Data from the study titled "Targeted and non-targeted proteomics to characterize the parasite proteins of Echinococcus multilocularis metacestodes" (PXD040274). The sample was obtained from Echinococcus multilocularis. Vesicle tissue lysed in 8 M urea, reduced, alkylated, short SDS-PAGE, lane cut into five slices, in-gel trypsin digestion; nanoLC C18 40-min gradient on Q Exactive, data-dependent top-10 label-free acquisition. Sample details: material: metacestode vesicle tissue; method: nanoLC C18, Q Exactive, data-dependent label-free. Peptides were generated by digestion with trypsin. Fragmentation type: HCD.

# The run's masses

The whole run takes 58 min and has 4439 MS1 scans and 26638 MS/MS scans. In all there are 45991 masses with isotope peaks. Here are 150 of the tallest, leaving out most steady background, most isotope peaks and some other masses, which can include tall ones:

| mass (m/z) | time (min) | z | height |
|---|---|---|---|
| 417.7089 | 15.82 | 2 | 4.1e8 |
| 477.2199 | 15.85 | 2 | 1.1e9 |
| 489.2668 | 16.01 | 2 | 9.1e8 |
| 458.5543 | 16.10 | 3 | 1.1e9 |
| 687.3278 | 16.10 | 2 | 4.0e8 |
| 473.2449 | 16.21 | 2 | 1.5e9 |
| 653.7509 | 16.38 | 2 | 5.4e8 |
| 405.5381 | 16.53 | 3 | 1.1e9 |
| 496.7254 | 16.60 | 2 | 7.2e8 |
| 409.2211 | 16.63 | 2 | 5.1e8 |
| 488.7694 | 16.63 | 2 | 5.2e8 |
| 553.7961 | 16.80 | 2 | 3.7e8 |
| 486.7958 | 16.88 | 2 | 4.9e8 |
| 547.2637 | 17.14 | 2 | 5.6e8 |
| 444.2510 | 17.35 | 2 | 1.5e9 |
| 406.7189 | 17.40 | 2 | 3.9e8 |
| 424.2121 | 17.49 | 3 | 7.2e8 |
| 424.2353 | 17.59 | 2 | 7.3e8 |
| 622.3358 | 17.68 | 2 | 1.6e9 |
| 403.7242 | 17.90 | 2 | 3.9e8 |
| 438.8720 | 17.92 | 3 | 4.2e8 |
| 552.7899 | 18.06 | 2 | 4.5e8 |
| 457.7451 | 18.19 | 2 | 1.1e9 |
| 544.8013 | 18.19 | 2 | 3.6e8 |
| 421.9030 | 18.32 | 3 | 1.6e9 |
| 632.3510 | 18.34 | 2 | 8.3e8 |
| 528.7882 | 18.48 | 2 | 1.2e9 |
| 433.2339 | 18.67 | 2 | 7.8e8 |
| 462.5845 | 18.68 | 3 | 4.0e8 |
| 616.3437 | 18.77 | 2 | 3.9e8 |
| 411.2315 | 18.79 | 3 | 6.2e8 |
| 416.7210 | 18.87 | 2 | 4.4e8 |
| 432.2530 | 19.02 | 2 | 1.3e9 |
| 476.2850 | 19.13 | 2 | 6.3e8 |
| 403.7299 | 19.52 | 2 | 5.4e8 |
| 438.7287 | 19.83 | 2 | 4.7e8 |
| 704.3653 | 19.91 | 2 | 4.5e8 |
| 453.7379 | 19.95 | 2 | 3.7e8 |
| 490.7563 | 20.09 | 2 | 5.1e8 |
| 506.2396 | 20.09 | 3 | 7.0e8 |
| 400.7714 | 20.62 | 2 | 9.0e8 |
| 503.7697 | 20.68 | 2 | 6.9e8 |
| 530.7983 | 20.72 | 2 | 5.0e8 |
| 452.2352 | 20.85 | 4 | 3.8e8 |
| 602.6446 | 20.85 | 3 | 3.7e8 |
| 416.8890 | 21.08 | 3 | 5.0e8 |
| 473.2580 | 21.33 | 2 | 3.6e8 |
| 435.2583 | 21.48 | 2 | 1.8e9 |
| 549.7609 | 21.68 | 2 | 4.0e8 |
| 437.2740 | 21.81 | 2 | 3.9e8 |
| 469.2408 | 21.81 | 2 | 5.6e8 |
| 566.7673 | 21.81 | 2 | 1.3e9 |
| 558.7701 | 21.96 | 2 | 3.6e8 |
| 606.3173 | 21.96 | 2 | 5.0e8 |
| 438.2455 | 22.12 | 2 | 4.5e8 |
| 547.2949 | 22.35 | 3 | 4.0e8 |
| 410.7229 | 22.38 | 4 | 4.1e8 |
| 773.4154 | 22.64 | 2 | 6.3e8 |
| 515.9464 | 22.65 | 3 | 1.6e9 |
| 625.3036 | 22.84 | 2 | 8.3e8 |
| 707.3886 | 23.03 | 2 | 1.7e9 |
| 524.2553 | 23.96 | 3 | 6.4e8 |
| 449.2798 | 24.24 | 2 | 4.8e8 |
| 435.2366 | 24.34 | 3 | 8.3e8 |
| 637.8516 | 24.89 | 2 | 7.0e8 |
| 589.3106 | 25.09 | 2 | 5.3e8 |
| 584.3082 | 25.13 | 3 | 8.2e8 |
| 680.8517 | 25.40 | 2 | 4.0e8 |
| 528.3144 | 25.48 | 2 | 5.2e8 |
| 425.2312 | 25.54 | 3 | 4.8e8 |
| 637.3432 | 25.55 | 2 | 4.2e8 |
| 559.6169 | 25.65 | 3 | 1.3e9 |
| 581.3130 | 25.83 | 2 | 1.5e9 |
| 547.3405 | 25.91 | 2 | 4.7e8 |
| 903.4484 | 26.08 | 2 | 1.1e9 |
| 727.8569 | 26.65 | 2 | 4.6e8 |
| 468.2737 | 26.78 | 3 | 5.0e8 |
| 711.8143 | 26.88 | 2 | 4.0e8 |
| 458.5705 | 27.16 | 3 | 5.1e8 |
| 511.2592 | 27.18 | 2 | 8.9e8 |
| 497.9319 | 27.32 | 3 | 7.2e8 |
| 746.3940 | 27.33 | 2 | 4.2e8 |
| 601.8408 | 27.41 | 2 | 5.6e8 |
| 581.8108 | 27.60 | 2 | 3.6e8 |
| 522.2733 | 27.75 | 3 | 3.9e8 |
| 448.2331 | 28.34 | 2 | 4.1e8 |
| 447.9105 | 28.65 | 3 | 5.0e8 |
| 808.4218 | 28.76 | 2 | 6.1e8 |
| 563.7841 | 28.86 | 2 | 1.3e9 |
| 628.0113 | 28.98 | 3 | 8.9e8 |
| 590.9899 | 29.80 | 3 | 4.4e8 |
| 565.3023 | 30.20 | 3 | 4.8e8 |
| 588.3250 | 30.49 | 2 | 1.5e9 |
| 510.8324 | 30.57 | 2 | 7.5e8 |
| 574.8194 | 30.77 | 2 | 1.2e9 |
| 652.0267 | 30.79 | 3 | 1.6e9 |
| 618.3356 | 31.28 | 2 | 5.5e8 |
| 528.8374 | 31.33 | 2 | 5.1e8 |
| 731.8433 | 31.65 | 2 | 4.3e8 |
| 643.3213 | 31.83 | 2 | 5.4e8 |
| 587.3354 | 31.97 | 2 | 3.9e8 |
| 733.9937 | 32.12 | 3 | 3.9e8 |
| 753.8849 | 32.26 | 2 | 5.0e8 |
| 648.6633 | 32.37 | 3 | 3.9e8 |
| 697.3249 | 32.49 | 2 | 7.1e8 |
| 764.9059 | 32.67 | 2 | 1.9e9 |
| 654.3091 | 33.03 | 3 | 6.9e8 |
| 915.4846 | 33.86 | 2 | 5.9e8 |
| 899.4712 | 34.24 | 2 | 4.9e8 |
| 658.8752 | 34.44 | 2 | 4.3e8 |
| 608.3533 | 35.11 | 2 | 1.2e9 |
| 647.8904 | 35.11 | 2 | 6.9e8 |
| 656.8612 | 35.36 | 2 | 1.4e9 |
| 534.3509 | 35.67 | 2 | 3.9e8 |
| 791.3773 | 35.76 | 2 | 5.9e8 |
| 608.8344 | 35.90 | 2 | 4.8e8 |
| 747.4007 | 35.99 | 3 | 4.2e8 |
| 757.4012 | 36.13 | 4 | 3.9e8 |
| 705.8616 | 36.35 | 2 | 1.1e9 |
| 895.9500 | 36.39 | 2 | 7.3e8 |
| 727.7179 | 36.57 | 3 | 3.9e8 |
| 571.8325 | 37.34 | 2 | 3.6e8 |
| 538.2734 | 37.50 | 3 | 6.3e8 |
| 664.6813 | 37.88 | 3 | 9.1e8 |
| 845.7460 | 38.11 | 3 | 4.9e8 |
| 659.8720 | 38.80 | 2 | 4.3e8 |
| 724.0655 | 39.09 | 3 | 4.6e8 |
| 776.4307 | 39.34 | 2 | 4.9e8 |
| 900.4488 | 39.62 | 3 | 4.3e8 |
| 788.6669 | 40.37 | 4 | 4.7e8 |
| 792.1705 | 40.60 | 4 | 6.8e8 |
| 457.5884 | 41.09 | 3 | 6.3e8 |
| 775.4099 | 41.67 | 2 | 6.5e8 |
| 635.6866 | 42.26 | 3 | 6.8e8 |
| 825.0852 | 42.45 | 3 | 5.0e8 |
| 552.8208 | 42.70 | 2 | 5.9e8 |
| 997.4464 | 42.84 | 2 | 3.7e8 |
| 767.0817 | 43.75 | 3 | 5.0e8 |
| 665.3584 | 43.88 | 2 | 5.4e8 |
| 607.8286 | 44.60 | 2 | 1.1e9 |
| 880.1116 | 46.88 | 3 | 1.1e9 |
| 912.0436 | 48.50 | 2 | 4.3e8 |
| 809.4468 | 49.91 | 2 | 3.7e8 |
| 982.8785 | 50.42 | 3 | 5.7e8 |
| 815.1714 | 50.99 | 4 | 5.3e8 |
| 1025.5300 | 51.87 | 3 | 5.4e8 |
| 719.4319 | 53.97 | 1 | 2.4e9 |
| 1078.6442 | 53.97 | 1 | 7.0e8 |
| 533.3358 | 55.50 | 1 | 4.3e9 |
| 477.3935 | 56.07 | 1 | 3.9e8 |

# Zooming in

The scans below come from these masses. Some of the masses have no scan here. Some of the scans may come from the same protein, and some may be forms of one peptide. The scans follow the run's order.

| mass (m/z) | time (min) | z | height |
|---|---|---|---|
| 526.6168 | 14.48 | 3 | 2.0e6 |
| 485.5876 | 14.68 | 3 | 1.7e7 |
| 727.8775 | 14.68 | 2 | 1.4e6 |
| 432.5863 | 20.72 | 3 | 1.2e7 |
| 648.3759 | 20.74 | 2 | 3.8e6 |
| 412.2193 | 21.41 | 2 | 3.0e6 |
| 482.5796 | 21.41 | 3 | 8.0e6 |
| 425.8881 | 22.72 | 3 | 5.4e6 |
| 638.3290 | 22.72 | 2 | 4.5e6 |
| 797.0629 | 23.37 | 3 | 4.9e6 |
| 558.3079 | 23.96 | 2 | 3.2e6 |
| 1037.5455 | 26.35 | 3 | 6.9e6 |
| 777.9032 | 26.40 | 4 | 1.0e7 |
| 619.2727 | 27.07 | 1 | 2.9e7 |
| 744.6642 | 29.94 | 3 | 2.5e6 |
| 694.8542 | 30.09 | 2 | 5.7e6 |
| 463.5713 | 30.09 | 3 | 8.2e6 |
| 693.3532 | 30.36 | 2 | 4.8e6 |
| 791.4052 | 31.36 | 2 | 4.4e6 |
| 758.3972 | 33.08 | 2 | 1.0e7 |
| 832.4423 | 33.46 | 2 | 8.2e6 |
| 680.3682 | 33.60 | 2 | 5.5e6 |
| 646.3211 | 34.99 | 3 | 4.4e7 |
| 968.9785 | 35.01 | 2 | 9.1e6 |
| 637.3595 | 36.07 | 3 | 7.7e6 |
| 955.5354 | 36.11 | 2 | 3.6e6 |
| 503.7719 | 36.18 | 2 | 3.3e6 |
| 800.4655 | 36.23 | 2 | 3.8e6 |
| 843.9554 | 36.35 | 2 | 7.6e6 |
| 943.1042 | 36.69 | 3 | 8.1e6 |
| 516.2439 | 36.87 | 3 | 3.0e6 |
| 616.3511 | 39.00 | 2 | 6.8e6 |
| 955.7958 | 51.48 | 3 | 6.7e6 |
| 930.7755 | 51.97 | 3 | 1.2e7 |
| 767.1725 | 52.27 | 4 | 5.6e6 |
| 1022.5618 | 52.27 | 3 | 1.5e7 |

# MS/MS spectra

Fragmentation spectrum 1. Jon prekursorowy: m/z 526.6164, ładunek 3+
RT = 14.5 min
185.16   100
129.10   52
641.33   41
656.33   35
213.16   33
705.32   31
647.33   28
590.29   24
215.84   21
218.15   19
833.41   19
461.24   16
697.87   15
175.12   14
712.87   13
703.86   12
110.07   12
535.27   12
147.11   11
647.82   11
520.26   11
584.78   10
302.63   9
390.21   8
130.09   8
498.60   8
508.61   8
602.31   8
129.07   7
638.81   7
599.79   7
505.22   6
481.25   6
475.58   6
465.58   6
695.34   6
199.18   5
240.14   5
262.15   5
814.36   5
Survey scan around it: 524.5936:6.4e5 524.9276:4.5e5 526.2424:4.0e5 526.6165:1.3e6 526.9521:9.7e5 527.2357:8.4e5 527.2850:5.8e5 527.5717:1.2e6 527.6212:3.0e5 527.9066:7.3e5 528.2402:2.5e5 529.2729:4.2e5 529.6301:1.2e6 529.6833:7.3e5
Identified fragments: no assignments
Ranked matches: none found

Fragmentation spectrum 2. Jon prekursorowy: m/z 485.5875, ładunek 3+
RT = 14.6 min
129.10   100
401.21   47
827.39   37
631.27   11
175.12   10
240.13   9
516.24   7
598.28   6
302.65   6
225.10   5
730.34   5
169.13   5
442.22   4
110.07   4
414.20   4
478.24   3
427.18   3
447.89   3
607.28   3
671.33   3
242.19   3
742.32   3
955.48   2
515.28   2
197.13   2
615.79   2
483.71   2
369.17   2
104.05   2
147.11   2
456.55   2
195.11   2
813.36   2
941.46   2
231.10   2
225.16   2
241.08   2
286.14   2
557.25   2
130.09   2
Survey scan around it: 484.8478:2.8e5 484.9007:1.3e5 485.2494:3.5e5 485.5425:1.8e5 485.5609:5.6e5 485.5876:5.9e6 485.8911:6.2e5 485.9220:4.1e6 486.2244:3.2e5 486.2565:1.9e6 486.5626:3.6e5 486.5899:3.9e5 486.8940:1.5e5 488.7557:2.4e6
Identified fragments: int. PV-CO 169.13 | y_1 175.12 | int. PV 197.13 | b_2-NH3 225.16 | b_2 242.19 | y_3 401.21 | y_7 2+ 414.20 | int. PVDD 427.18 | y_11 3+ 447.89 | y_8 2+ 478.24 | int. KEEK 515.28 | y_4 516.24 | y_10-H2O 2+ 598.28 | y_10 2+ 607.28 | y_5 631.27 | y_11 2+ 671.33 | y_6 730.34 | y_7 827.39 | y_8 955.48
Ranked matches: {"LKEEKPVDDPER": "99%"}

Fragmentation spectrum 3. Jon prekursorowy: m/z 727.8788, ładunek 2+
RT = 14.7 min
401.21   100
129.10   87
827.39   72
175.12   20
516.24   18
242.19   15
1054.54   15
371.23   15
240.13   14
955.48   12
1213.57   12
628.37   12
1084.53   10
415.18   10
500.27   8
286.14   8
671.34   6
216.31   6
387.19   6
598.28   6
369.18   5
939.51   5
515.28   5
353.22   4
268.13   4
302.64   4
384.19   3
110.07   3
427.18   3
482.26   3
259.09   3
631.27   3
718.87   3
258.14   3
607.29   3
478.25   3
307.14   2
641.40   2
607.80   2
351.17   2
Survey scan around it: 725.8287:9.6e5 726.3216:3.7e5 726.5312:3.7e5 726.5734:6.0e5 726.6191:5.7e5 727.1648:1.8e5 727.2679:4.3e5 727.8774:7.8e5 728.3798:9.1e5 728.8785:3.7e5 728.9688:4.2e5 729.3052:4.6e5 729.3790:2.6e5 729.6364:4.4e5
The same neutral mass as scan 2, at another charge and at about the same time. Recurring here: scan 2's y_3, y_4, y_5, y_7, y_8, y_8 2+, y_10 2+ and y_11 2+.
Identified fragments: y_1 175.12 | int. KE-H2O 240.13 | b_2 242.19 | int. KE 258.14 | int. EE 259.09 | b_3-H2O 353.22 | int. KEE-H2O 369.18 | b_3 371.23 | y_3-NH3 384.19 | int. KEE 387.19 | y_3 401.21 | int. PVDD 427.18 | y_8 2+ 478.25 | b_4-H2O 482.26 | b_4 500.27 | int. KEEK 515.28 | y_4 516.24 | y_10-H2O 2+ 598.28 | y_10 2+ 607.29 | b_5 628.37 | y_5 631.27 | y_11 2+ 671.34 | p-H2O 2+ 718.87 | y_7 827.39 | b_8 939.51 | y_8 955.48 | b_9 1054.54 | y_9 1084.53 | y_10 1213.57
Ranked matches: {"LKEEKPVDDPER": "99%"}

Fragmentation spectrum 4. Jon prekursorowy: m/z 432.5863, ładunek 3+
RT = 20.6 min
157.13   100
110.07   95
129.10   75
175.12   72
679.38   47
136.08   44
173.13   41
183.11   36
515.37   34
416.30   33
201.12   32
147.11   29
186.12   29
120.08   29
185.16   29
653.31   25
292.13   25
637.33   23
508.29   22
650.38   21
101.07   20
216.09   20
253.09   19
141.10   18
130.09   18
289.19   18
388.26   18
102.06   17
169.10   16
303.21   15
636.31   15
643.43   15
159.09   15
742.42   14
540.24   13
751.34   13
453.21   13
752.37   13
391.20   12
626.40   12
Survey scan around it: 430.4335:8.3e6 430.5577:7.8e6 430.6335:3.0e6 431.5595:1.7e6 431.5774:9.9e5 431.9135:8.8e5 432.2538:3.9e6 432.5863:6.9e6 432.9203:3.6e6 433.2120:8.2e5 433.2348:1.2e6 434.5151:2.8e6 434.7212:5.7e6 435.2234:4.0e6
Identified fragments: Imm-Q 101.07 | Imm-H 110.07 | a_2 173.13 | y_1 175.12 | b_2-H2O 183.11 | b_2 201.12 | y_2 303.21 | b_7 2+ 391.20 | y_3 416.30 | b_4 453.21 | y_4 515.37 | b_5 540.24 | y_5-NH3 626.40 | y_5 643.43
Ranked matches: {"SLHDSLQVIKR": "99%"}

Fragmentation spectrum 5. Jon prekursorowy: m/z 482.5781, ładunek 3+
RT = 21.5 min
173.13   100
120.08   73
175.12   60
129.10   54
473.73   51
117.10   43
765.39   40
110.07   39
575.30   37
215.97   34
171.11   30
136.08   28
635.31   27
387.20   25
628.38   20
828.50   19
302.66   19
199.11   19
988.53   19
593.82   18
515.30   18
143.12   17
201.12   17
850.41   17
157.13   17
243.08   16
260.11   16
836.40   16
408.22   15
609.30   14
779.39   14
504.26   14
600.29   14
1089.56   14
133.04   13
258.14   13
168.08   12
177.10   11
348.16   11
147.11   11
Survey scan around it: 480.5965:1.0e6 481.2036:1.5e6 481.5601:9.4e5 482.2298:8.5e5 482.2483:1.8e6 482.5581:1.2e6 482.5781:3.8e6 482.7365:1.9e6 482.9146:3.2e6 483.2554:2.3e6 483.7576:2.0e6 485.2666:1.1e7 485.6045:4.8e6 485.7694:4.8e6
Identified fragments: Imm-C(cam) 133.04 | y_1 175.12 | b_2 260.11 | y_3 387.20 | y_4 515.30 | y_10 2+ 593.82 | y_5 628.38 | y_7 828.50 | y_8 988.53 | y_9 1089.56
Ranked matches: {"VC(+57.02)PTC(+57.02)SLIKPDR": "99%"}

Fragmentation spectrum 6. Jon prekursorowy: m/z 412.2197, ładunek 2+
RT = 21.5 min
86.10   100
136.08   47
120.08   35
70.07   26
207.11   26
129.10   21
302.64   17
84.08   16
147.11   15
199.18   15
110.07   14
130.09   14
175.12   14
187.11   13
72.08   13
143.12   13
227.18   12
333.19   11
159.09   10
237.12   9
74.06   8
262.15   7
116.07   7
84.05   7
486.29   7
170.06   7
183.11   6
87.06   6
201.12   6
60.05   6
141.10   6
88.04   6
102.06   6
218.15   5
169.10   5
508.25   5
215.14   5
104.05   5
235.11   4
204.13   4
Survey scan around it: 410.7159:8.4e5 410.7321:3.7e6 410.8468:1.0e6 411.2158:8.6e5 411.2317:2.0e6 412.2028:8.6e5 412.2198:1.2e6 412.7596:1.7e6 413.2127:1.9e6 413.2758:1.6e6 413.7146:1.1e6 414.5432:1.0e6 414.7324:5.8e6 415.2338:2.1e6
Identified fragments: a_1 74.06 | Imm-E-H2O 84.05 | Imm-L/I 86.10 | Imm-E 102.06 | Imm-F 120.08 | y_1 175.12 | y_4 508.25
Ranked matches: {"TTLEGFR": "55%"}

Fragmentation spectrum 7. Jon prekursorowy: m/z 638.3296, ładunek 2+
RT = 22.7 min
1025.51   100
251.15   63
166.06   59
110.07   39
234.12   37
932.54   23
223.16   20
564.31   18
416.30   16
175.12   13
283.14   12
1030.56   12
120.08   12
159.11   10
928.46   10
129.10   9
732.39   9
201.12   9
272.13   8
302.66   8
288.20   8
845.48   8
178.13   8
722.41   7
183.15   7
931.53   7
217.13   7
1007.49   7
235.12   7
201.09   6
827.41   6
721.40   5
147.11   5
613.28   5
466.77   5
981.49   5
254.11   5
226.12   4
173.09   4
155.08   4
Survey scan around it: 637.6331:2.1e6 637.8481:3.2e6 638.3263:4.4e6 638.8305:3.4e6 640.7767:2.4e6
Identified fragments: Imm-H 110.07 | y_1 175.12 | a_2 223.16 | int. HP 235.12 | b_2 251.15 | y_5 613.28 | y_7 827.41 | y_8 928.46 | y_9-H2O 1007.49 | y_9 1025.51
Ranked matches: {"IHPTTIMSGYR": "99%"}

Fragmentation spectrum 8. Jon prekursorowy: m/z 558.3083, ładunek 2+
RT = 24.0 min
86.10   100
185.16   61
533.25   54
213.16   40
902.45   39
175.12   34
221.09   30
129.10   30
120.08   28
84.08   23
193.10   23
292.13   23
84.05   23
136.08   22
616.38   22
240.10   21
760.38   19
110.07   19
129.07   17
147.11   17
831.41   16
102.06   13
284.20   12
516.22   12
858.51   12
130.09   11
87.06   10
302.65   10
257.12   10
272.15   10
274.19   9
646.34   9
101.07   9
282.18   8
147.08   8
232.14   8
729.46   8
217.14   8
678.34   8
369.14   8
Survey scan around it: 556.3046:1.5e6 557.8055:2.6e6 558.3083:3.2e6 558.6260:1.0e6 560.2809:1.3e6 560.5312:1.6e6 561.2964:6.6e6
Identified fragments: Imm-E-H2O 84.05 | Imm-L/I 86.10 | Imm-Q 101.07 | a_1 102.06 | y_1 175.12 | b_2-H2O 240.10 | y_2 274.19 | b_3-H2O 369.14 | y_5 616.38 | y_6 729.46 | y_7 858.51
Ranked matches: {"EQEITQIVR": "95%"}
Likely interfering peptide: VLAANLPC(+57.02)TR, charge 2, m/z 557.81; its peaks: b_2 213.16 | b_3 284.20 | y_4 533.25 | y_5 646.34 | y_6 760.38 | y_7 831.41 | y_8 902.45

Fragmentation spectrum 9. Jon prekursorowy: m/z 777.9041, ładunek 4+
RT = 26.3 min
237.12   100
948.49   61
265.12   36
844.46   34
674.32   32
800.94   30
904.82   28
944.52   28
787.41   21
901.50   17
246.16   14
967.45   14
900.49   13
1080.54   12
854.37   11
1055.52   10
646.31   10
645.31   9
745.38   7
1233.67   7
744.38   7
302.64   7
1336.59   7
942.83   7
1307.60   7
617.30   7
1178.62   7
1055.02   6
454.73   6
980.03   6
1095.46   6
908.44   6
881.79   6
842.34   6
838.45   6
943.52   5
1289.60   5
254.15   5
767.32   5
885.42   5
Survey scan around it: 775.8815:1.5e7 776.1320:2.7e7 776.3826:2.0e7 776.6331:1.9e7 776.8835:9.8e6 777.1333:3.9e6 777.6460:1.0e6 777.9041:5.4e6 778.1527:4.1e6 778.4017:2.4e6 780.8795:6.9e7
Identified fragments: a_2 237.12 | y_2 246.16 | b_2 265.12 | y_6 617.30 | b_12-H2O 2+ 645.31 | y_7 674.32 | y_8 787.41 | y_15 2+ 800.94 | y_16 2+ 844.46 | y_9 900.49 | y_9 13C 901.50 | y_26 3+ 904.82 | y_18 2+ 944.52 | y_27 3+ 948.49 | y_19 2+ 980.03 | b_19 2+ 1055.02 | b_19 2+ 13C 1055.52 | y_23 2+ 1178.62 | y_12 1233.67 | b_12-H2O 1289.60 | b_12 1307.60
Ranked matches: {"TYMAERPVNSASISPNRPHVLLGGGQEAR picked at isotope +1": "99%"}

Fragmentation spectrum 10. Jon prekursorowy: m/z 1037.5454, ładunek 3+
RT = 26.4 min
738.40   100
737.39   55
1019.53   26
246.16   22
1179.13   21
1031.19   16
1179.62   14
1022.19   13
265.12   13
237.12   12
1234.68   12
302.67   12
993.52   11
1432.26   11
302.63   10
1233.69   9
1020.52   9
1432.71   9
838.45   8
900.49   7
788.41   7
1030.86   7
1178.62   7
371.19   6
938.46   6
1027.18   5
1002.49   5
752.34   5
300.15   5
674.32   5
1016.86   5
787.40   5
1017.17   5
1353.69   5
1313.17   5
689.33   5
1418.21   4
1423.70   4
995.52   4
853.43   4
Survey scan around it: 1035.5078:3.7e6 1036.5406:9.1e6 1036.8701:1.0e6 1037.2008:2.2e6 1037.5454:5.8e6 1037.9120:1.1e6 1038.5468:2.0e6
Identified fragments: a_2 237.12 | y_2 246.16 | b_2 265.12 | y_7 674.32 | b_6 752.34 | y_8 787.40 | y_8 13C 788.41 | y_9 900.49 | p-NH3 3+ 1030.86 | p-NH3 3+ 13C 1031.19 | y_23 2+ 1178.62
Ranked matches: {"TYMAERPVNSASISPNRPHVLLGGGQEAR picked at isotope +3": "70%", "TYMAERPVNSASISPN(+0.98)RPHVLLGGGQEAR picked at isotope +2": "10%", "TYMAERPVN(+0.98)SASISPNRPHVLLGGGQEAR picked at isotope +2": "10%"}

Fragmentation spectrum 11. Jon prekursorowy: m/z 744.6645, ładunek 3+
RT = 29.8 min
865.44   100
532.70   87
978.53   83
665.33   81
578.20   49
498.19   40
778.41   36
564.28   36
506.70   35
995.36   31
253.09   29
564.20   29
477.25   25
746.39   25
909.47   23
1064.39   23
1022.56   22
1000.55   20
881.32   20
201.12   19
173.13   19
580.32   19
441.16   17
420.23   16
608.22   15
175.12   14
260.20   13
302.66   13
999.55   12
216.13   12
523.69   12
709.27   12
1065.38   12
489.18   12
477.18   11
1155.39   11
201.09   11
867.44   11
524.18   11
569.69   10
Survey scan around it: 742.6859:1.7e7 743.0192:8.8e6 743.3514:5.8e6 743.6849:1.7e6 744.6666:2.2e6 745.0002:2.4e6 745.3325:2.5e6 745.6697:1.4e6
Identified fragments: int. LS-CO 173.13 | int. LS 201.12 | b_2 253.09 | y_2 260.20 | y_3 420.23 | b_8 2+ 441.16 | b_4 477.18 | y_4 477.25 | b_9-H2O 2+ 489.18 | b_9 2+ 498.19 | y_5 564.28 | b_10 2+ 578.20 | b_5 608.22 | y_6 665.33 | b_6 709.27 | y_7 778.41 | y_8 865.44 | b_8 881.32 | y_9 978.53 | b_9 995.36 | b_10 1155.39
Ranked matches: {"DHSHMTGDNC(+57.02)VLSLTSGC(+57.02)LK": "99%"}

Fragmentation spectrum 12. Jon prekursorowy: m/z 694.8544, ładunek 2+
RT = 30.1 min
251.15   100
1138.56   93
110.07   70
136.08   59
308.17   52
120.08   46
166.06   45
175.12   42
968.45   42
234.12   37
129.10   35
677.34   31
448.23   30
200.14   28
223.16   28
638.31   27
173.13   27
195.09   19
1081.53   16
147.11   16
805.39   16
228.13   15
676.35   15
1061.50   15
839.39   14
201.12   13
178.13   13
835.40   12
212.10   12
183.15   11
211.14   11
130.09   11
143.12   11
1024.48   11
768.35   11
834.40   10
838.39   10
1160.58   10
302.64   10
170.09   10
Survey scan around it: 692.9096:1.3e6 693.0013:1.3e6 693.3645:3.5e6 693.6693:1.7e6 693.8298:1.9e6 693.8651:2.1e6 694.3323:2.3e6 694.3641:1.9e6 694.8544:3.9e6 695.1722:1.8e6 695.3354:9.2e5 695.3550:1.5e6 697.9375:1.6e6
Identified fragments: Imm-H 110.07 | Imm-Y 136.08 | y_1 175.12 | int. HG 195.09 | a_2 223.16 | b_2 251.15 | b_3 308.17 | y_3 448.23 | y_10 2+ 638.31 | y_5 676.35 | y_6 805.39 | y_7 968.45 | y_8 1081.53 | y_9 1138.56
Ranked matches: {"LHGIYELDC(+57.02)IR": "99%"}

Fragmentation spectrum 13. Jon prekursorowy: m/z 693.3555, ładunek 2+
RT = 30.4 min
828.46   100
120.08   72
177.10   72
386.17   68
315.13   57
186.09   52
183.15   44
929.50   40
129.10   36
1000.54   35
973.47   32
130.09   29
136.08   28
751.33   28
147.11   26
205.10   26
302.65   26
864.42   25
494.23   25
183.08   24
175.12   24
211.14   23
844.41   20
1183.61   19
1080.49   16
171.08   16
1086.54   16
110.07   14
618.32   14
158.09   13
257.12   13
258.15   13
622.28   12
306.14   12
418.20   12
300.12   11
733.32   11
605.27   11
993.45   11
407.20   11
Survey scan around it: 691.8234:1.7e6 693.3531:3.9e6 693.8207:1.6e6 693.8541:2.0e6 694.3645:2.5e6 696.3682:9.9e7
Identified fragments: y_1-NH3 158.09 | y_1 175.12 | b_2-H2O 183.08 | int. ANA 257.12 | int. SLG 258.15 | b_3 315.13 | b_4 386.17 | y_4 418.20 | y_6 618.32 | y_8 828.46 | y_9 929.50 | y_10 1000.54
Ranked matches: {"(+42.01)-SANAATPLSLGGER": "99%"}
Likely interfering peptide: GFTSEIEQSMEK, charge 2, m/z 693.32; its peaks: y_1 147.11 | b_2 205.10 | b_3 306.14 | y_3 407.20 | y_4 494.23 | y_5 622.28 | y_6 751.33 | y_7 864.42 | y_8 993.45 | y_9 1080.49

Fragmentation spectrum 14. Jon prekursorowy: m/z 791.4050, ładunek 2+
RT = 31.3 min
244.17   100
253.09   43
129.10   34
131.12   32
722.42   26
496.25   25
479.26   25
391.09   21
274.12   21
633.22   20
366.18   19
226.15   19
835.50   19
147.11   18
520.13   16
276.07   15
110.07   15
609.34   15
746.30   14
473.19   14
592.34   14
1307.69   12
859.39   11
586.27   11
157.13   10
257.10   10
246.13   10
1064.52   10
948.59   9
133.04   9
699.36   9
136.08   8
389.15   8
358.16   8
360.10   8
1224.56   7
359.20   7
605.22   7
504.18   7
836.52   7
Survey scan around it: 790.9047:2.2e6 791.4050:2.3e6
Identified fragments: Imm-H 110.07 | y_1-H2O 129.10 | Imm-C(cam) 133.04 | y_1 147.11 | y_2-H2O 226.15 | y_2 244.17 | a_2 246.13 | int. HD 253.09 | b_2 274.12 | int. C(+57.02)D 276.07 | int. DEL 358.16 | y_3 359.20 | int. DDE 360.10 | int. IHD 366.18 | b_3 389.15 | int. C(+57.02)DD 391.09 | int. DDEL 473.19 | int. LIHD 479.26 | y_4 496.25 | b_4 504.18 | int. C(+57.02)DDE 520.13 | a_5 605.22 | y_5 609.34 | b_5 633.22 | y_6 722.42 | b_6 746.30 | y_7 835.50 | b_7 859.39 | y_8 948.59 | y_11 1307.69
Ranked matches: {"IC(+57.02)DDELILIHDPK picked at isotope +1": "99%"}

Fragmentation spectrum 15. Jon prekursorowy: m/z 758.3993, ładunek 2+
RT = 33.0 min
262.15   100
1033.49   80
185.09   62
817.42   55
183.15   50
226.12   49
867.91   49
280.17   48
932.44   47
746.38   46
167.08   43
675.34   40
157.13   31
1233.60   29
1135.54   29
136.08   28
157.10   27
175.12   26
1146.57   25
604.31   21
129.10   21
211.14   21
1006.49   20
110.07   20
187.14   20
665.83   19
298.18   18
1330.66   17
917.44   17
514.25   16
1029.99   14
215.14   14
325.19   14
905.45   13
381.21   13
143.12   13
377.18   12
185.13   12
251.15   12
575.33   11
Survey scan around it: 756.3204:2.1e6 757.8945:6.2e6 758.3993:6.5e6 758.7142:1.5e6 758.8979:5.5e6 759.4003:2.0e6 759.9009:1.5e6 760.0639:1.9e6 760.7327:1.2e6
Identified fragments: a_2 143.12 | y_1 175.12 | y_5 575.33 | y_8 905.45 | y_9 1006.49 | y_10 1135.54
Ranked matches: {"GLPIETTNDVGMIR": "90%"}
Likely interfering peptide: ALPSLTDAAANIDSR, charge 2, m/z 757.89; its peaks: b_2 185.13 | y_2 262.15 | y_3 377.18 | y_5 604.31 | y_6 675.34 | y_7 746.38 | y_8 817.42 | y_9 932.44 | y_10 1033.49 | y_11 1146.57 | y_12 1233.60 | y_13 1330.66

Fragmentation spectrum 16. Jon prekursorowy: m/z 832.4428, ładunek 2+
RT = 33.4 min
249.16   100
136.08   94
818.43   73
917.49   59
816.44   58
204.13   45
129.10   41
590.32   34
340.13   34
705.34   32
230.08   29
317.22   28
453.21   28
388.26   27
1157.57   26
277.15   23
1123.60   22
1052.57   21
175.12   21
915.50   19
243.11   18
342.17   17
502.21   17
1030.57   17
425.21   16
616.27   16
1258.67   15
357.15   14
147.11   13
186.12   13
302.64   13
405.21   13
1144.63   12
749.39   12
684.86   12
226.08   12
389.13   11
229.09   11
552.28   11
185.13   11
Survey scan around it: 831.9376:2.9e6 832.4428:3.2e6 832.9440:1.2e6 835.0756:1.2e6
Identified fragments: y_1-H2O 129.10 | Imm-Y 136.08 | y_1 147.11 | int. AL 185.13 | y_2-H2O 186.12 | y_2 204.13 | int. NN 229.09 | int. QN 243.11 | a_2 249.16 | b_2 277.15 | y_3 317.22 | int. NNL 342.17 | y_4 388.26 | int. DSDA 389.13 | b_3 405.21 | y_6 590.32 | b_5-NH3 616.27 | y_13-H2O 2+ 684.86 | y_7 705.34 | y_8 818.43 | y_9 917.49 | y_10 1030.57 | y_11 1144.63 | y_12 1258.67
Ranked matches: {"YIQNNLVLDSDALGK picked at isotope +1": "99%"}

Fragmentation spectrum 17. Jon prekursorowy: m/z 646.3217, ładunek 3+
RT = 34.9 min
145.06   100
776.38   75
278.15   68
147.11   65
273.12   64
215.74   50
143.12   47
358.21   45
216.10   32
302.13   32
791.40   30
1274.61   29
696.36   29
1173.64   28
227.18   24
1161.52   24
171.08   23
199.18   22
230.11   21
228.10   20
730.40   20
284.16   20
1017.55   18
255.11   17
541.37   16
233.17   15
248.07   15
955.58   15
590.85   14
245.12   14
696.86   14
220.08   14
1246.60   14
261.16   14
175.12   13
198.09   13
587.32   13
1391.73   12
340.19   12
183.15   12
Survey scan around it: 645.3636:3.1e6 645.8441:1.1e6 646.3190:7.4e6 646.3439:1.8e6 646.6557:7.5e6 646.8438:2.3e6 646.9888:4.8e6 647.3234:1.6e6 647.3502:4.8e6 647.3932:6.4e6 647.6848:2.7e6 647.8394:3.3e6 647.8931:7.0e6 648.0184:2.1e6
Identified fragments: b_2 145.06 | y_1 147.11 | b_3-H2O 198.09 | int. LI-CO 199.18 | b_3 216.10 | int. C(+57.02)S-CO 220.08 | int. LI 227.18 | a_4 245.12 | int. C(+57.02)S 248.07 | b_4-H2O 255.11 | b_4 273.12 | y_2 278.15 | y_10 2+ 587.32 | y_12 2+ 696.36 | y_13 2+ 776.38 | y_8 1017.55 | y_10 1173.64 | y_12 1391.73
Ranked matches: {"SGAGIC(+57.02)SMGVMRPELIMK": "99%"}

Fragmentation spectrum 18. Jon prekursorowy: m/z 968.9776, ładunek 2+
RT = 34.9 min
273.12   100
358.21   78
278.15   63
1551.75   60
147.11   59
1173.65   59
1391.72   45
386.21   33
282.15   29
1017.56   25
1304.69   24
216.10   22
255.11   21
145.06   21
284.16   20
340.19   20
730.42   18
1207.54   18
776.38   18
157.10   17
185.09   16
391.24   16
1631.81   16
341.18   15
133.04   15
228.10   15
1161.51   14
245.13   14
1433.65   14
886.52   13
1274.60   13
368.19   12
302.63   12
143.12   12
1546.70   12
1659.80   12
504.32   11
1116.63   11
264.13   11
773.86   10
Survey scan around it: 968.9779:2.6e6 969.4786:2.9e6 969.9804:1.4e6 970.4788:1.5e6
Same neutral mass as scan 17, at another charge and at about the same time. The peaks in common include scan 17's b_3, b_4, y_1, y_2, y_8, y_10, y_12 and y_13 2+.
Identified fragments: Imm-C(cam) 133.04 | b_2 145.06 | y_1 147.11 | int. GV 157.10 | b_3 216.10 | a_4 245.13 | b_4-H2O 255.11 | b_4 273.12 | y_2 278.15 | a_5 358.21 | b_5-H2O 368.19 | b_5 386.21 | y_3 391.24 | y_4 504.32 | y_6 730.42 | b_15 2+ 773.86 | y_13 2+ 776.38 | y_7 886.52 | y_8 1017.56 | y_9 1116.63 | y_10 1173.65 | b_12 1207.54 | y_11 1304.69 | y_12 1391.72 | b_15 1546.70 | y_13 1551.75 | a_16 1631.81 | b_16 1659.80
Ranked matches: {"SGAGIC(+57.02)SMGVMRPELIMK": "99%"}

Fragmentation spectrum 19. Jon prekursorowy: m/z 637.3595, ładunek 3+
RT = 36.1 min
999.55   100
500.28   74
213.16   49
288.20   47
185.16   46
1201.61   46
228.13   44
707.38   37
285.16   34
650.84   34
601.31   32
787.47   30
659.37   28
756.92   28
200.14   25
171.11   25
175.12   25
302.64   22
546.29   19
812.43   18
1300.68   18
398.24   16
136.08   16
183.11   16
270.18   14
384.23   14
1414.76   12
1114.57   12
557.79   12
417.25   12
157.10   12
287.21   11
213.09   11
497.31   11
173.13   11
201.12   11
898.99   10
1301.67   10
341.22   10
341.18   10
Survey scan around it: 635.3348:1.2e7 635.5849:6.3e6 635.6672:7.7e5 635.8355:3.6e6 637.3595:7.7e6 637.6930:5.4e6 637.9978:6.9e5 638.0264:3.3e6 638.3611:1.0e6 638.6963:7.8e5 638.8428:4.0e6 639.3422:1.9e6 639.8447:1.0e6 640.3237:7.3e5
Identified fragments: int. GV 157.10 | b_2 171.11 | y_1 175.12 | int. VL-CO 185.16 | int. VQ-CO 200.14 | int. DP 213.09 | int. VL 213.16 | int. VQ 228.13 | b_3 270.18 | int. GVQ 285.16 | y_2 288.20 | int. PDK 341.18 | int. QVL 341.22 | int. GVQV 384.23 | b_4 398.24 | y_3 417.25 | b_5 497.31 | y_8 2+ 500.28 | y_4 546.29 | y_9 2+ 557.79 | y_10 2+ 601.31 | y_11 2+ 650.84 | y_5 659.37 | y_12 2+ 707.38 | y_13 2+ 756.92 | y_6 787.47 | y_14-NH3 2+ 812.43 | y_16 2+ 898.99 | y_8 999.55 | y_9 1114.57 | y_10 1201.61 | y_11 1300.68
Ranked matches: {"LGVQVLVSDPDKLEEIR": "99%"}

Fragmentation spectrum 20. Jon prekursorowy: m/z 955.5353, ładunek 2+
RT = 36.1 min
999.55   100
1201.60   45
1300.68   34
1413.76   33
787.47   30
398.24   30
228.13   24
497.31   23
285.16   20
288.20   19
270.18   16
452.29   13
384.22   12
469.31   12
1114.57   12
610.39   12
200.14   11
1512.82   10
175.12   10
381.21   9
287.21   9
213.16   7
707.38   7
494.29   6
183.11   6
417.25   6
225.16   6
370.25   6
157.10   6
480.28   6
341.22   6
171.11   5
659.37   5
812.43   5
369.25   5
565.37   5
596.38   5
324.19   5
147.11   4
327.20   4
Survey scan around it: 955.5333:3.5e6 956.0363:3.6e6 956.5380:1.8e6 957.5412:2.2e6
The same neutral mass as scan 19, in a different charge state and at about the same time. The peaks in common include scan 19's y_3, y_5, y_6, y_8, y_9, y_10, y_11 and y_12 2+.
Identified fragments: int. GV 157.10 | b_2 171.11 | y_1 175.12 | int. VQ-CO 200.14 | int. VL 213.16 | int. VQ 228.13 | b_3 270.18 | int. GVQ 285.16 | y_2 288.20 | int. VQV 327.20 | int. QVL 341.22 | a_4 370.25 | b_4-NH3 381.21 | int. GVQV 384.22 | b_4 398.24 | y_3 417.25 | a_5 469.31 | b_5-NH3 480.28 | b_5 497.31 | b_6 610.39 | y_5 659.37 | y_12 2+ 707.38 | y_6 787.47 | y_14-NH3 2+ 812.43 | y_8 999.55 | y_9 1114.57 | y_10 1201.60 | y_11 1300.68 | y_12 1413.76 | y_13 1512.82
Ranked matches: {"LGVQVLVSDPDKLEEIR": "99%"}

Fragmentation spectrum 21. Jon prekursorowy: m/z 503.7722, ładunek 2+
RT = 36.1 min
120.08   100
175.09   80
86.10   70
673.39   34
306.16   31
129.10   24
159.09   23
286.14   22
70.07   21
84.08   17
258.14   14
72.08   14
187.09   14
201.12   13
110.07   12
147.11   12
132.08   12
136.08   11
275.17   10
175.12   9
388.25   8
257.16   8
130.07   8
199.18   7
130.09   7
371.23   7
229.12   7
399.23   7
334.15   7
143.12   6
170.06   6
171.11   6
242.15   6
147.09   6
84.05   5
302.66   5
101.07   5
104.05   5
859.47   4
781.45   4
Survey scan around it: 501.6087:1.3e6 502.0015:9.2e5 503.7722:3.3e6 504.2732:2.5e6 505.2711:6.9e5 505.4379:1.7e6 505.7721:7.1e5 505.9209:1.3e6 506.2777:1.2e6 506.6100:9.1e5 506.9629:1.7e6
Identified fragments: Imm-Q-NH3 84.05 | Imm-K-NH3 84.08 | Imm-L/I 86.10 | Imm-Q 101.07 | Imm-F 120.08 | y_1-H2O 129.10 | y_1-NH3 130.09 | int. GL-CO 143.12 | y_1 147.11 | Imm-W 159.09 | int. GL 171.11 | int. LD-CO 201.12 | int. LD 229.12 | int. LQ 242.15 | y_2-H2O 257.16 | y_2-NH3 258.14 | y_2 275.17 | int. GLD 286.14 | a_2 306.16 | b_2 334.15 | y_3-NH3 371.23 | y_3 388.25 | int. GLDL 399.23 | y_6 673.39 | y_7 859.47
Ranked matches: {"FWGLDLQK": "99%"}

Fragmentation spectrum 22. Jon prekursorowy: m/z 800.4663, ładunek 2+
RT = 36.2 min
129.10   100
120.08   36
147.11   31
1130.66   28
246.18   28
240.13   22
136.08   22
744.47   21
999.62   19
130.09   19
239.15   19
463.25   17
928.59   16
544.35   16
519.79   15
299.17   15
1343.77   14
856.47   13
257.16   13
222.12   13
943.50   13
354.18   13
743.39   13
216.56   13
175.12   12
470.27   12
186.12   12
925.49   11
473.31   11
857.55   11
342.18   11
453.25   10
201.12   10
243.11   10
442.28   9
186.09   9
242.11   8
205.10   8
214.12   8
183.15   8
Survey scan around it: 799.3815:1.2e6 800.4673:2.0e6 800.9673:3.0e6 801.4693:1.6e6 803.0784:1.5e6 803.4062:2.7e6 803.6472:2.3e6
Identified fragments: y_1-H2O 129.10 | y_1-NH3 130.09 | y_1 147.11 | int. AN 186.09 | int. NV-CO 186.12 | int. IS 201.12 | int. NV 214.12 | b_2-H2O 239.15 | b_2-NH3 240.13 | int. QN 243.11 | y_2 246.18 | b_2 257.16 | int. IAN 299.17 | int. QNV 342.18 | b_3-NH3 354.18 | a_4 442.28 | b_4-NH3 453.25 | b_9-H2O 2+ 463.25 | b_4 470.27 | y_4 473.31 | b_10-H2O 2+ 519.79 | y_5 544.35 | b_7 743.39 | y_7 744.47 | b_8 856.47 | y_8 857.55 | b_9-H2O 925.49 | y_9 928.59 | b_9 943.50 | y_10 999.62 | y_11 1130.66 | y_13 1343.77
Ranked matches: {"KQNVMAAISIANIVK": "99%"}

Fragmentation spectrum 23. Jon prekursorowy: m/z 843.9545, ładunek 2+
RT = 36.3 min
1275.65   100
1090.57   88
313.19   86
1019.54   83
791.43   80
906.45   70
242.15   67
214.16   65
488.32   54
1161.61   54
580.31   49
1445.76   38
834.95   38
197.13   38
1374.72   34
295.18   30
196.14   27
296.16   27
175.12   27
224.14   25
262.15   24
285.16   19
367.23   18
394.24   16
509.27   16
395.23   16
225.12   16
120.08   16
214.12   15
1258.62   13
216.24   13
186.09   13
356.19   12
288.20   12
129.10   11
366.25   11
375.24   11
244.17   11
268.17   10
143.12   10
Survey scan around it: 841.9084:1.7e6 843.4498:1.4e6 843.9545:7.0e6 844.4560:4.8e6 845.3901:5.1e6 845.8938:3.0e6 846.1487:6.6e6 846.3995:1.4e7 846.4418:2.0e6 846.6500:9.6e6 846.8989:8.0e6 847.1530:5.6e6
Identified fragments: y_1 175.12 | int. NA 186.09 | int. VN 214.12 | a_2 214.16 | b_2-H2O 224.14 | b_2-NH3 225.12 | b_2 242.15 | y_2 262.15 | int. AVN 285.16 | b_3-H2O 295.18 | b_3-NH3 296.16 | b_3 313.19 | int. AVNA 356.19 | y_3 375.24 | b_4-H2O 394.24 | b_4-NH3 395.23 | y_4 488.32 | b_5-NH3 509.27 | b_6-NH3 580.31 | y_7 791.43 | p-H2O 2+ 834.95 | y_8 906.45 | y_9 1019.54 | y_10 1090.57 | y_11 1161.61 | y_12-NH3 1258.62 | y_12 1275.65 | y_13 1374.72 | y_14 1445.76
Ranked matches: {"QLAVNAALDSTDLISR": "99%"}

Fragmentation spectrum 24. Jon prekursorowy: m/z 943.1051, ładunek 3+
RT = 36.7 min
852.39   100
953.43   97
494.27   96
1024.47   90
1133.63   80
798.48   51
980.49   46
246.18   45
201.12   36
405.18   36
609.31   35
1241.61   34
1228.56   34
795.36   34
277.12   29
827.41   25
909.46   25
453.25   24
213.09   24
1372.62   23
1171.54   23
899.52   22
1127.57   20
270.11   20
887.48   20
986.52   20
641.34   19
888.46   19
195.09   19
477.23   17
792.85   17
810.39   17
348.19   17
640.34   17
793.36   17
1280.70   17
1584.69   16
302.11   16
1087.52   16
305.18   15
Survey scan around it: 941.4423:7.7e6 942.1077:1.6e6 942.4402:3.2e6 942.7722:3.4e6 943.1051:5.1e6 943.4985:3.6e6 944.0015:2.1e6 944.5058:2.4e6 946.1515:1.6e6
Identified fragments: b_2 195.09 | int. PD 213.09 | int. PDG 270.11 | y_4 494.27 | y_16 2+ 792.85 | b_8-NH3 793.36 | y_7 795.36 | b_8 810.39 | y_8 852.39 | b_9 909.46 | y_9 953.43 | b_10 980.49 | y_10 1024.47 | b_11 1127.57 | y_11 1171.54 | y_12 1228.56 | b_12 1241.61 | y_14 1372.62 | y_16 1584.69
Ranked matches: {"GHFGPINSVAFNPDGSGFATGGEDGYVR picked at isotope +2": "99%"}

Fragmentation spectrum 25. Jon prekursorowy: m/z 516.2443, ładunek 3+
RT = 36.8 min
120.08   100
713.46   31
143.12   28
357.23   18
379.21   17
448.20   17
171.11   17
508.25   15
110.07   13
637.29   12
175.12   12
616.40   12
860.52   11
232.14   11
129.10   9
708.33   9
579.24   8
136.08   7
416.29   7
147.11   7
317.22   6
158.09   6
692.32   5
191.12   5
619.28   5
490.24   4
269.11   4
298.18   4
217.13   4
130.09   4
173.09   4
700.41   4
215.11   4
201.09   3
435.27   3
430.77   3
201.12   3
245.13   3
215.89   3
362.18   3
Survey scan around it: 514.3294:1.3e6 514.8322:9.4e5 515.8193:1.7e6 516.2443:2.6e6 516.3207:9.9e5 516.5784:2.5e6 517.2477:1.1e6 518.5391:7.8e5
Identified fragments: Imm-H 110.07 | Imm-F 120.08 | Imm-Y 136.08 | y_1-NH3 158.09 | int. AE-CO 173.09 | y_1 175.12 | int. AE 201.09 | y_2-NH3 215.11 | y_2 232.14 | int. MI 245.13 | int. HM 269.11 | y_3-NH3 362.18 | y_3 379.21 | b_3 448.20 | y_4-H2O 490.24 | y_4 508.25 | b_4 579.24 | y_5-H2O 619.28 | y_5 637.29 | b_5 692.32 | y_6 708.33
Ranked matches: {"FYHMIFAEEFGR": "99%"}

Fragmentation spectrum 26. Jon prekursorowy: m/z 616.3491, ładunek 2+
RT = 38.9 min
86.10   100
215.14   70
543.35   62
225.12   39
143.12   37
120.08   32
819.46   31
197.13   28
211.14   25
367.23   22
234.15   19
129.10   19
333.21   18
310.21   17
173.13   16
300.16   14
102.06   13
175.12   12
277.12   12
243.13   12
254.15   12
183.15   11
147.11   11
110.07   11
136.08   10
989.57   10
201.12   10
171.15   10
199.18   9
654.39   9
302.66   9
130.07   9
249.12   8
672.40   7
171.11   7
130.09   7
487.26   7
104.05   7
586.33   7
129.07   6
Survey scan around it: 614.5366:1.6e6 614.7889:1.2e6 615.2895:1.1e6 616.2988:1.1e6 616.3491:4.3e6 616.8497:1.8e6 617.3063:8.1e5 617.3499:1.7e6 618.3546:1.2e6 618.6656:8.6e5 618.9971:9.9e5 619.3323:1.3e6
Identified fragments: Imm-L/I 86.10 | a_1 102.06 | Imm-F 120.08 | y_1-H2O 129.10 | y_1-NH3 130.09 | int. LG-CO 143.12 | y_1 147.11 | int. LG 171.11 | int. PL-CO 183.15 | int. PL 211.14 | a_2 215.14 | b_2-H2O 225.12 | y_2 234.15 | b_2 243.13 | int. FE-CO 249.12 | int. FE 277.12 | b_3 300.16 | int. PLV 310.21 | y_3 333.21 | int. IFEP 487.26 | y_5 543.35 | y_6-H2O 654.39 | y_7 819.46 | y_9 989.57
Ranked matches: {"ELGIFEPLVSK": "99%"}

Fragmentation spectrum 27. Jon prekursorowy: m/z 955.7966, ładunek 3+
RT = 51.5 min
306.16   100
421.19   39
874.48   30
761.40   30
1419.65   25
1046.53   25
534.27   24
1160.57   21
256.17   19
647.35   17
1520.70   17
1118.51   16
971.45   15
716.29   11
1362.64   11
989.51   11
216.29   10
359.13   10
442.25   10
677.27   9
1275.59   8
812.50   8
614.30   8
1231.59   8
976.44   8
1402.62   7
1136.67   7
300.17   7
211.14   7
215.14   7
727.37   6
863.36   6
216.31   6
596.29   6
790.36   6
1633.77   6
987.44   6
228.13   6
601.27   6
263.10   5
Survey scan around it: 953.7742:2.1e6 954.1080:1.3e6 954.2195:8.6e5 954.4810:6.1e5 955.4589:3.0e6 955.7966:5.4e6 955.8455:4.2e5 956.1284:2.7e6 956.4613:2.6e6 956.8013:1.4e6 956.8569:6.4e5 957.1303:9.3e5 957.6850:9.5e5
Identified fragments: int. IT 215.14 | int. LN 228.13 | b_3 256.17 | int. DF 263.10 | int. IW 300.17 | y_2 306.16 | int. WGD 359.13 | y_3 421.19 | b_4 442.25 | y_4 534.27 | b_6-H2O 596.29 | b_6 614.30 | y_5 647.35 | b_7 727.37 | y_6 761.40 | y_7 874.48 | b_9 971.45 | y_8 989.51 | y_9 1046.53 | b_10 1118.51 | y_10 1160.57 | b_11 1231.59 | y_11 1275.59 | y_12 1362.64 | y_13-NH3 1402.62 | y_13 1419.65 | y_14 1520.70 | y_15 1633.77
Ranked matches: {"AAIWGDLEDFIITGSDNGDLNLIDMR picked at isotope +1": "99%"}

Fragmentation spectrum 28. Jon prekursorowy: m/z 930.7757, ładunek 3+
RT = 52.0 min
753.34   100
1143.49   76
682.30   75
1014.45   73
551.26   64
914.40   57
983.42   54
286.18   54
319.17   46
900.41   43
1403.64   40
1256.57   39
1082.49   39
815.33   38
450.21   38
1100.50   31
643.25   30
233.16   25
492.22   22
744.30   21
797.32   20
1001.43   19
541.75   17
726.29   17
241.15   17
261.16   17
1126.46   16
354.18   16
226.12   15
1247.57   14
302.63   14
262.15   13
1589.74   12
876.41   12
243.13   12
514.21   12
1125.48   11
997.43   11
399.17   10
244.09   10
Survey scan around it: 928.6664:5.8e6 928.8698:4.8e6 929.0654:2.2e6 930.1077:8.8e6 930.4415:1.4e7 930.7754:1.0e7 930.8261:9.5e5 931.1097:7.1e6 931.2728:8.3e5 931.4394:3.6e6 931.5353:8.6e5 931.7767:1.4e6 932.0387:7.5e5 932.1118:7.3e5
Identified fragments: int. PGA 226.12 | int. FL-CO 233.16 | int. LE 243.13 | int. EN 244.09 | int. FL 261.16 | y_2 262.15 | b_3 286.18 | y_3 319.17 | int. PGAGA 354.18 | y_4 450.21 | int. PGAGAC(+57.02) 514.21 | y_5 551.26 | y_6 682.30 | y_7 753.34 | y_8 900.41 | y_9 1014.45 | b_12-H2O 1082.49 | b_12 1100.50 | y_10-H2O 1125.48 | y_10-NH3 1126.46 | y_10 1143.49 | y_11 1256.57 | y_12 1403.64 | y_14 1589.74
Ranked matches: {"SVVPGAGAC(+57.02)ETAVSVFLENFAMTMGSR picked at isotope +2": "99%"}

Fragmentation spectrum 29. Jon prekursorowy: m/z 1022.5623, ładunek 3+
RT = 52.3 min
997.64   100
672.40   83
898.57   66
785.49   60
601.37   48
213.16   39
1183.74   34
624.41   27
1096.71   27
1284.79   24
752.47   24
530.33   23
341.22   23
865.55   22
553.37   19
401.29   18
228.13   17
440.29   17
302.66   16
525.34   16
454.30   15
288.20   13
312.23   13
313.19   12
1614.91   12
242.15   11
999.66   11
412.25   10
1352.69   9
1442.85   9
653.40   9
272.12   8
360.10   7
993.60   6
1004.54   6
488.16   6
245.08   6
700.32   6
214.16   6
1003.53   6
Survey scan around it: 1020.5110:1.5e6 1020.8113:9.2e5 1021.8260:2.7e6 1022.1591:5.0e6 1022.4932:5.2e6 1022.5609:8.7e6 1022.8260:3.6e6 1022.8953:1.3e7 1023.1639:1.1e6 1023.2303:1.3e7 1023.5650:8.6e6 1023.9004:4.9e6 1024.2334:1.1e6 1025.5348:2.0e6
Identified fragments: b_2 213.16 | int. VQ 228.13 | int. QL 242.15 | int. DE 245.08 | int. VGD 272.12 | y_2 288.20 | b_3 312.23 | int. QLA 313.19 | int. LVQ 341.22 | int. DDE 360.10 | y_3 401.29 | b_4 440.29 | int. LVQL 454.30 | int. QDDE 488.16 | y_4 530.33 | b_5 553.37 | y_5 601.37 | b_6 624.41 | y_6 672.40 | b_7 752.47 | y_7 785.49 | b_8 865.55 | y_8 898.57 | b_9 993.60 | y_9 997.64 | y_10 1096.71 | y_11 1183.74 | y_12 1284.79 | y_14 1442.85 | y_16 1614.91
Ranked matches: {"VLVQLAQLQDDEVGDGTTSVVILAAELLR": "99%"}

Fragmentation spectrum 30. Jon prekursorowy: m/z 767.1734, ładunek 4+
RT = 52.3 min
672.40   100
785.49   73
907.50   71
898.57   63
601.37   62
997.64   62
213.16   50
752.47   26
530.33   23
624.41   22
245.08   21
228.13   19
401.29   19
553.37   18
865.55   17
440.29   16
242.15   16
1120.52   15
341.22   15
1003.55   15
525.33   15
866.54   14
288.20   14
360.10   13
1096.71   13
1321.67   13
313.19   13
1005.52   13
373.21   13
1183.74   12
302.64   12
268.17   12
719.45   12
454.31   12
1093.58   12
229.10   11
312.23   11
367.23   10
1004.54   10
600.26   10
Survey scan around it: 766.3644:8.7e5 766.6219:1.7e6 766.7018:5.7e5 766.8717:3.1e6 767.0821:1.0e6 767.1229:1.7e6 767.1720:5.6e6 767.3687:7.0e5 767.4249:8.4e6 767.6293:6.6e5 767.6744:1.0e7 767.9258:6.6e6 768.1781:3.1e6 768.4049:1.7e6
Same neutral mass as scan 29, at another charge and at about the same time. Recurring here: that scan's y_4, y_5, y_6, y_7, y_8, y_9, y_10 and y_11.
Identified fragments: b_2 213.16 | int. VQ 228.13 | int. QL 242.15 | int. DE 245.08 | y_2 288.20 | b_3 312.23 | int. QLA 313.19 | int. LVQ 341.22 | int. DDE 360.10 | y_3 401.29 | b_4 440.29 | y_4 530.33 | b_5 553.37 | y_5 601.37 | b_6 624.41 | y_6 672.40 | b_7 752.47 | y_7 785.49 | b_8 865.55 | y_8 898.57 | y_9 997.64 | y_10 1096.71 | y_11 1183.74
Ranked matches: {"VLVQLAQLQDDEVGDGTTSVVILAAELLR": "99%"}

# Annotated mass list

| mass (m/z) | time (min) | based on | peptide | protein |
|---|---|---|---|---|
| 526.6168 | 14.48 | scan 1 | unknown | - |
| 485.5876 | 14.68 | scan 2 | LKEEKPVDDPER | T-complex protein 1 subunit alpha (A0A068YEM2) |
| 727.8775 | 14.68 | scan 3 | LKEEKPVDDPER | T-complex protein 1 subunit alpha (A0A068YEM2) |
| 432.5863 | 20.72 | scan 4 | SLHDSLQVIKR | T-complex protein 1 subunit alpha (A0A068YEM2) |
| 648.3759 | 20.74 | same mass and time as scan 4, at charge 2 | SLHDSLQVIKR | T-complex protein 1 subunit alpha (A0A068YEM2) |
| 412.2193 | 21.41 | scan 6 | TTLEGFR (uncertain) | Palmitoyltransferase (A0A068XUW7), if the peptide is right |
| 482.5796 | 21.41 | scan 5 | VC(+57.02)PTC(+57.02)SLIKPDR | Palmitoyltransferase (A0A068XUW7) |
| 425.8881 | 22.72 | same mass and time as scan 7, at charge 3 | IHPTTIMSGYR | T-complex protein 1 subunit alpha (A0A068YEM2) |
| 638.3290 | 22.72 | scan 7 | IHPTTIMSGYR | T-complex protein 1 subunit alpha (A0A068YEM2) |
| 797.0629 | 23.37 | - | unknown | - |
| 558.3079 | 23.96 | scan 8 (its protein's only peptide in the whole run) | EQEITQIVR | Syntaxin 16 (A0A087W0P3) (rests on one peptide) |
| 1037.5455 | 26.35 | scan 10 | TYMAERPVNSASISPNRPHVLLGGGQEAR picked at isotope +3 (uncertain) | Eukaryotic translation initiation factor 3 subunit I (A0A068XXD9) |
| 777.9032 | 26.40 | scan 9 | TYMAERPVNSASISPNRPHVLLGGGQEAR picked at isotope +1 | Eukaryotic translation initiation factor 3 subunit I (A0A068XXD9) |
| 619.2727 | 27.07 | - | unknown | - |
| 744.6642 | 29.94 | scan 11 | DHSHMTGDNC(+57.02)VLSLTSGC(+57.02)LK | Eukaryotic translation initiation factor 3 subunit I (A0A068XXD9) |
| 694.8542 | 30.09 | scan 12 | LHGIYELDC(+57.02)IR | Eukaryotic translation initiation factor 3 subunit I (A0A068XXD9) |
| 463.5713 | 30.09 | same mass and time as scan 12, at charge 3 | LHGIYELDC(+57.02)IR | Eukaryotic translation initiation factor 3 subunit I (A0A068XXD9) |
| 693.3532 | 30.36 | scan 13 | (+42.01)-SANAATPLSLGGER | T-complex protein 1 subunit alpha (A0A068YEM2) |
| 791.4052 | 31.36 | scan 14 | IC(+57.02)DDELILIHDPK picked at isotope +1 | T-complex protein 1 subunit alpha (A0A068YEM2) |
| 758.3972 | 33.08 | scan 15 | GLPIETTNDVGMIR | Palmitoyltransferase (A0A068XUW7) |
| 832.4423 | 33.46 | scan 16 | YIQNNLVLDSDALGK picked at isotope +1 | T-complex protein 1 subunit alpha (A0A068YEM2) |
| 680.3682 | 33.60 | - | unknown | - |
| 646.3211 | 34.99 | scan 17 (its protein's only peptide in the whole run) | SGAGIC(+57.02)SMGVMRPELIMK | V-type proton ATPase proteolipid subunit (A0A068YKX8) (rests on one peptide) |
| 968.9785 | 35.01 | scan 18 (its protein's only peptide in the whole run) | SGAGIC(+57.02)SMGVMRPELIMK | V-type proton ATPase proteolipid subunit (A0A068YKX8) (rests on one peptide) |
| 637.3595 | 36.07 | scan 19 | LGVQVLVSDPDKLEEIR | T-complex protein 1 subunit alpha (A0A068YEM2) |
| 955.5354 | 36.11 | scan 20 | LGVQVLVSDPDKLEEIR | T-complex protein 1 subunit alpha (A0A068YEM2) |
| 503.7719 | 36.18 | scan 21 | FWGLDLQK | T-complex protein 1 subunit alpha (A0A068YEM2) |
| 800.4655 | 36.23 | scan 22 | KQNVMAAISIANIVK | T-complex protein 1 subunit alpha (A0A068YEM2) |
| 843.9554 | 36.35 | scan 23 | QLAVNAALDSTDLISR | T-complex protein 1 subunit alpha (A0A068YEM2) |
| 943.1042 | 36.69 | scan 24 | GHFGPINSVAFNPDGSGFATGGEDGYVR picked at isotope +2 | Eukaryotic translation initiation factor 3 subunit I (A0A068XXD9) |
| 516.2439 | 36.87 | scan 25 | FYHMIFAEEFGR | Eukaryotic translation initiation factor 3 subunit I (A0A068XXD9) |
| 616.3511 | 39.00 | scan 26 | ELGIFEPLVSK | T-complex protein 1 subunit alpha (A0A068YEM2) |
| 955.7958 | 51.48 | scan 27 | AAIWGDLEDFIITGSDNGDLNLIDMR picked at isotope +1 | Eukaryotic translation initiation factor 3 subunit I (A0A068XXD9) |
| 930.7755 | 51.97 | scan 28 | SVVPGAGAC(+57.02)ETAVSVFLENFAMTMGSR picked at isotope +2 | T-complex protein 1 subunit alpha (A0A068YEM2) |
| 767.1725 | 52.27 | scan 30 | VLVQLAQLQDDEVGDGTTSVVILAAELLR | T-complex protein 1 subunit alpha (A0A068YEM2) |
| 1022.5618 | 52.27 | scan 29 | VLVQLAQLQDDEVGDGTTSVVILAAELLR | T-complex protein 1 subunit alpha (A0A068YEM2) |

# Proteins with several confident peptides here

- Scans 2, 3, 4, 7, 13, 14, 16, 19, 20, 21, 22, 23, 26, 28, 29 and 30: 13 peptides of T-complex protein 1 subunit alpha (EmuJ_000826700, A0A068YEM2). These scans cover residues 2-15, 23-37, 78-106, 116-126, 135-149, 252-268, 360-372, 395-405, 411-437, 455-470, 489-496, 504-514 and 537-548 of its 548 residues.
- Scans 5 and 15: 2 peptides of Palmitoyltransferase (EmuJ_001200400, A0A068XUW7). These scans cover residues 153-178 of its 347 residues. Scan 6 may belong here too.
- Scans 9, 10, 11, 12, 24, 25 and 27: 6 peptides of Eukaryotic translation initiation factor 3 subunit I (EmuJ_000297200, A0A068XXD9). These scans cover residues 129-148, 153-178, 216-255, 271-282 and 285-312 of its 338 residues.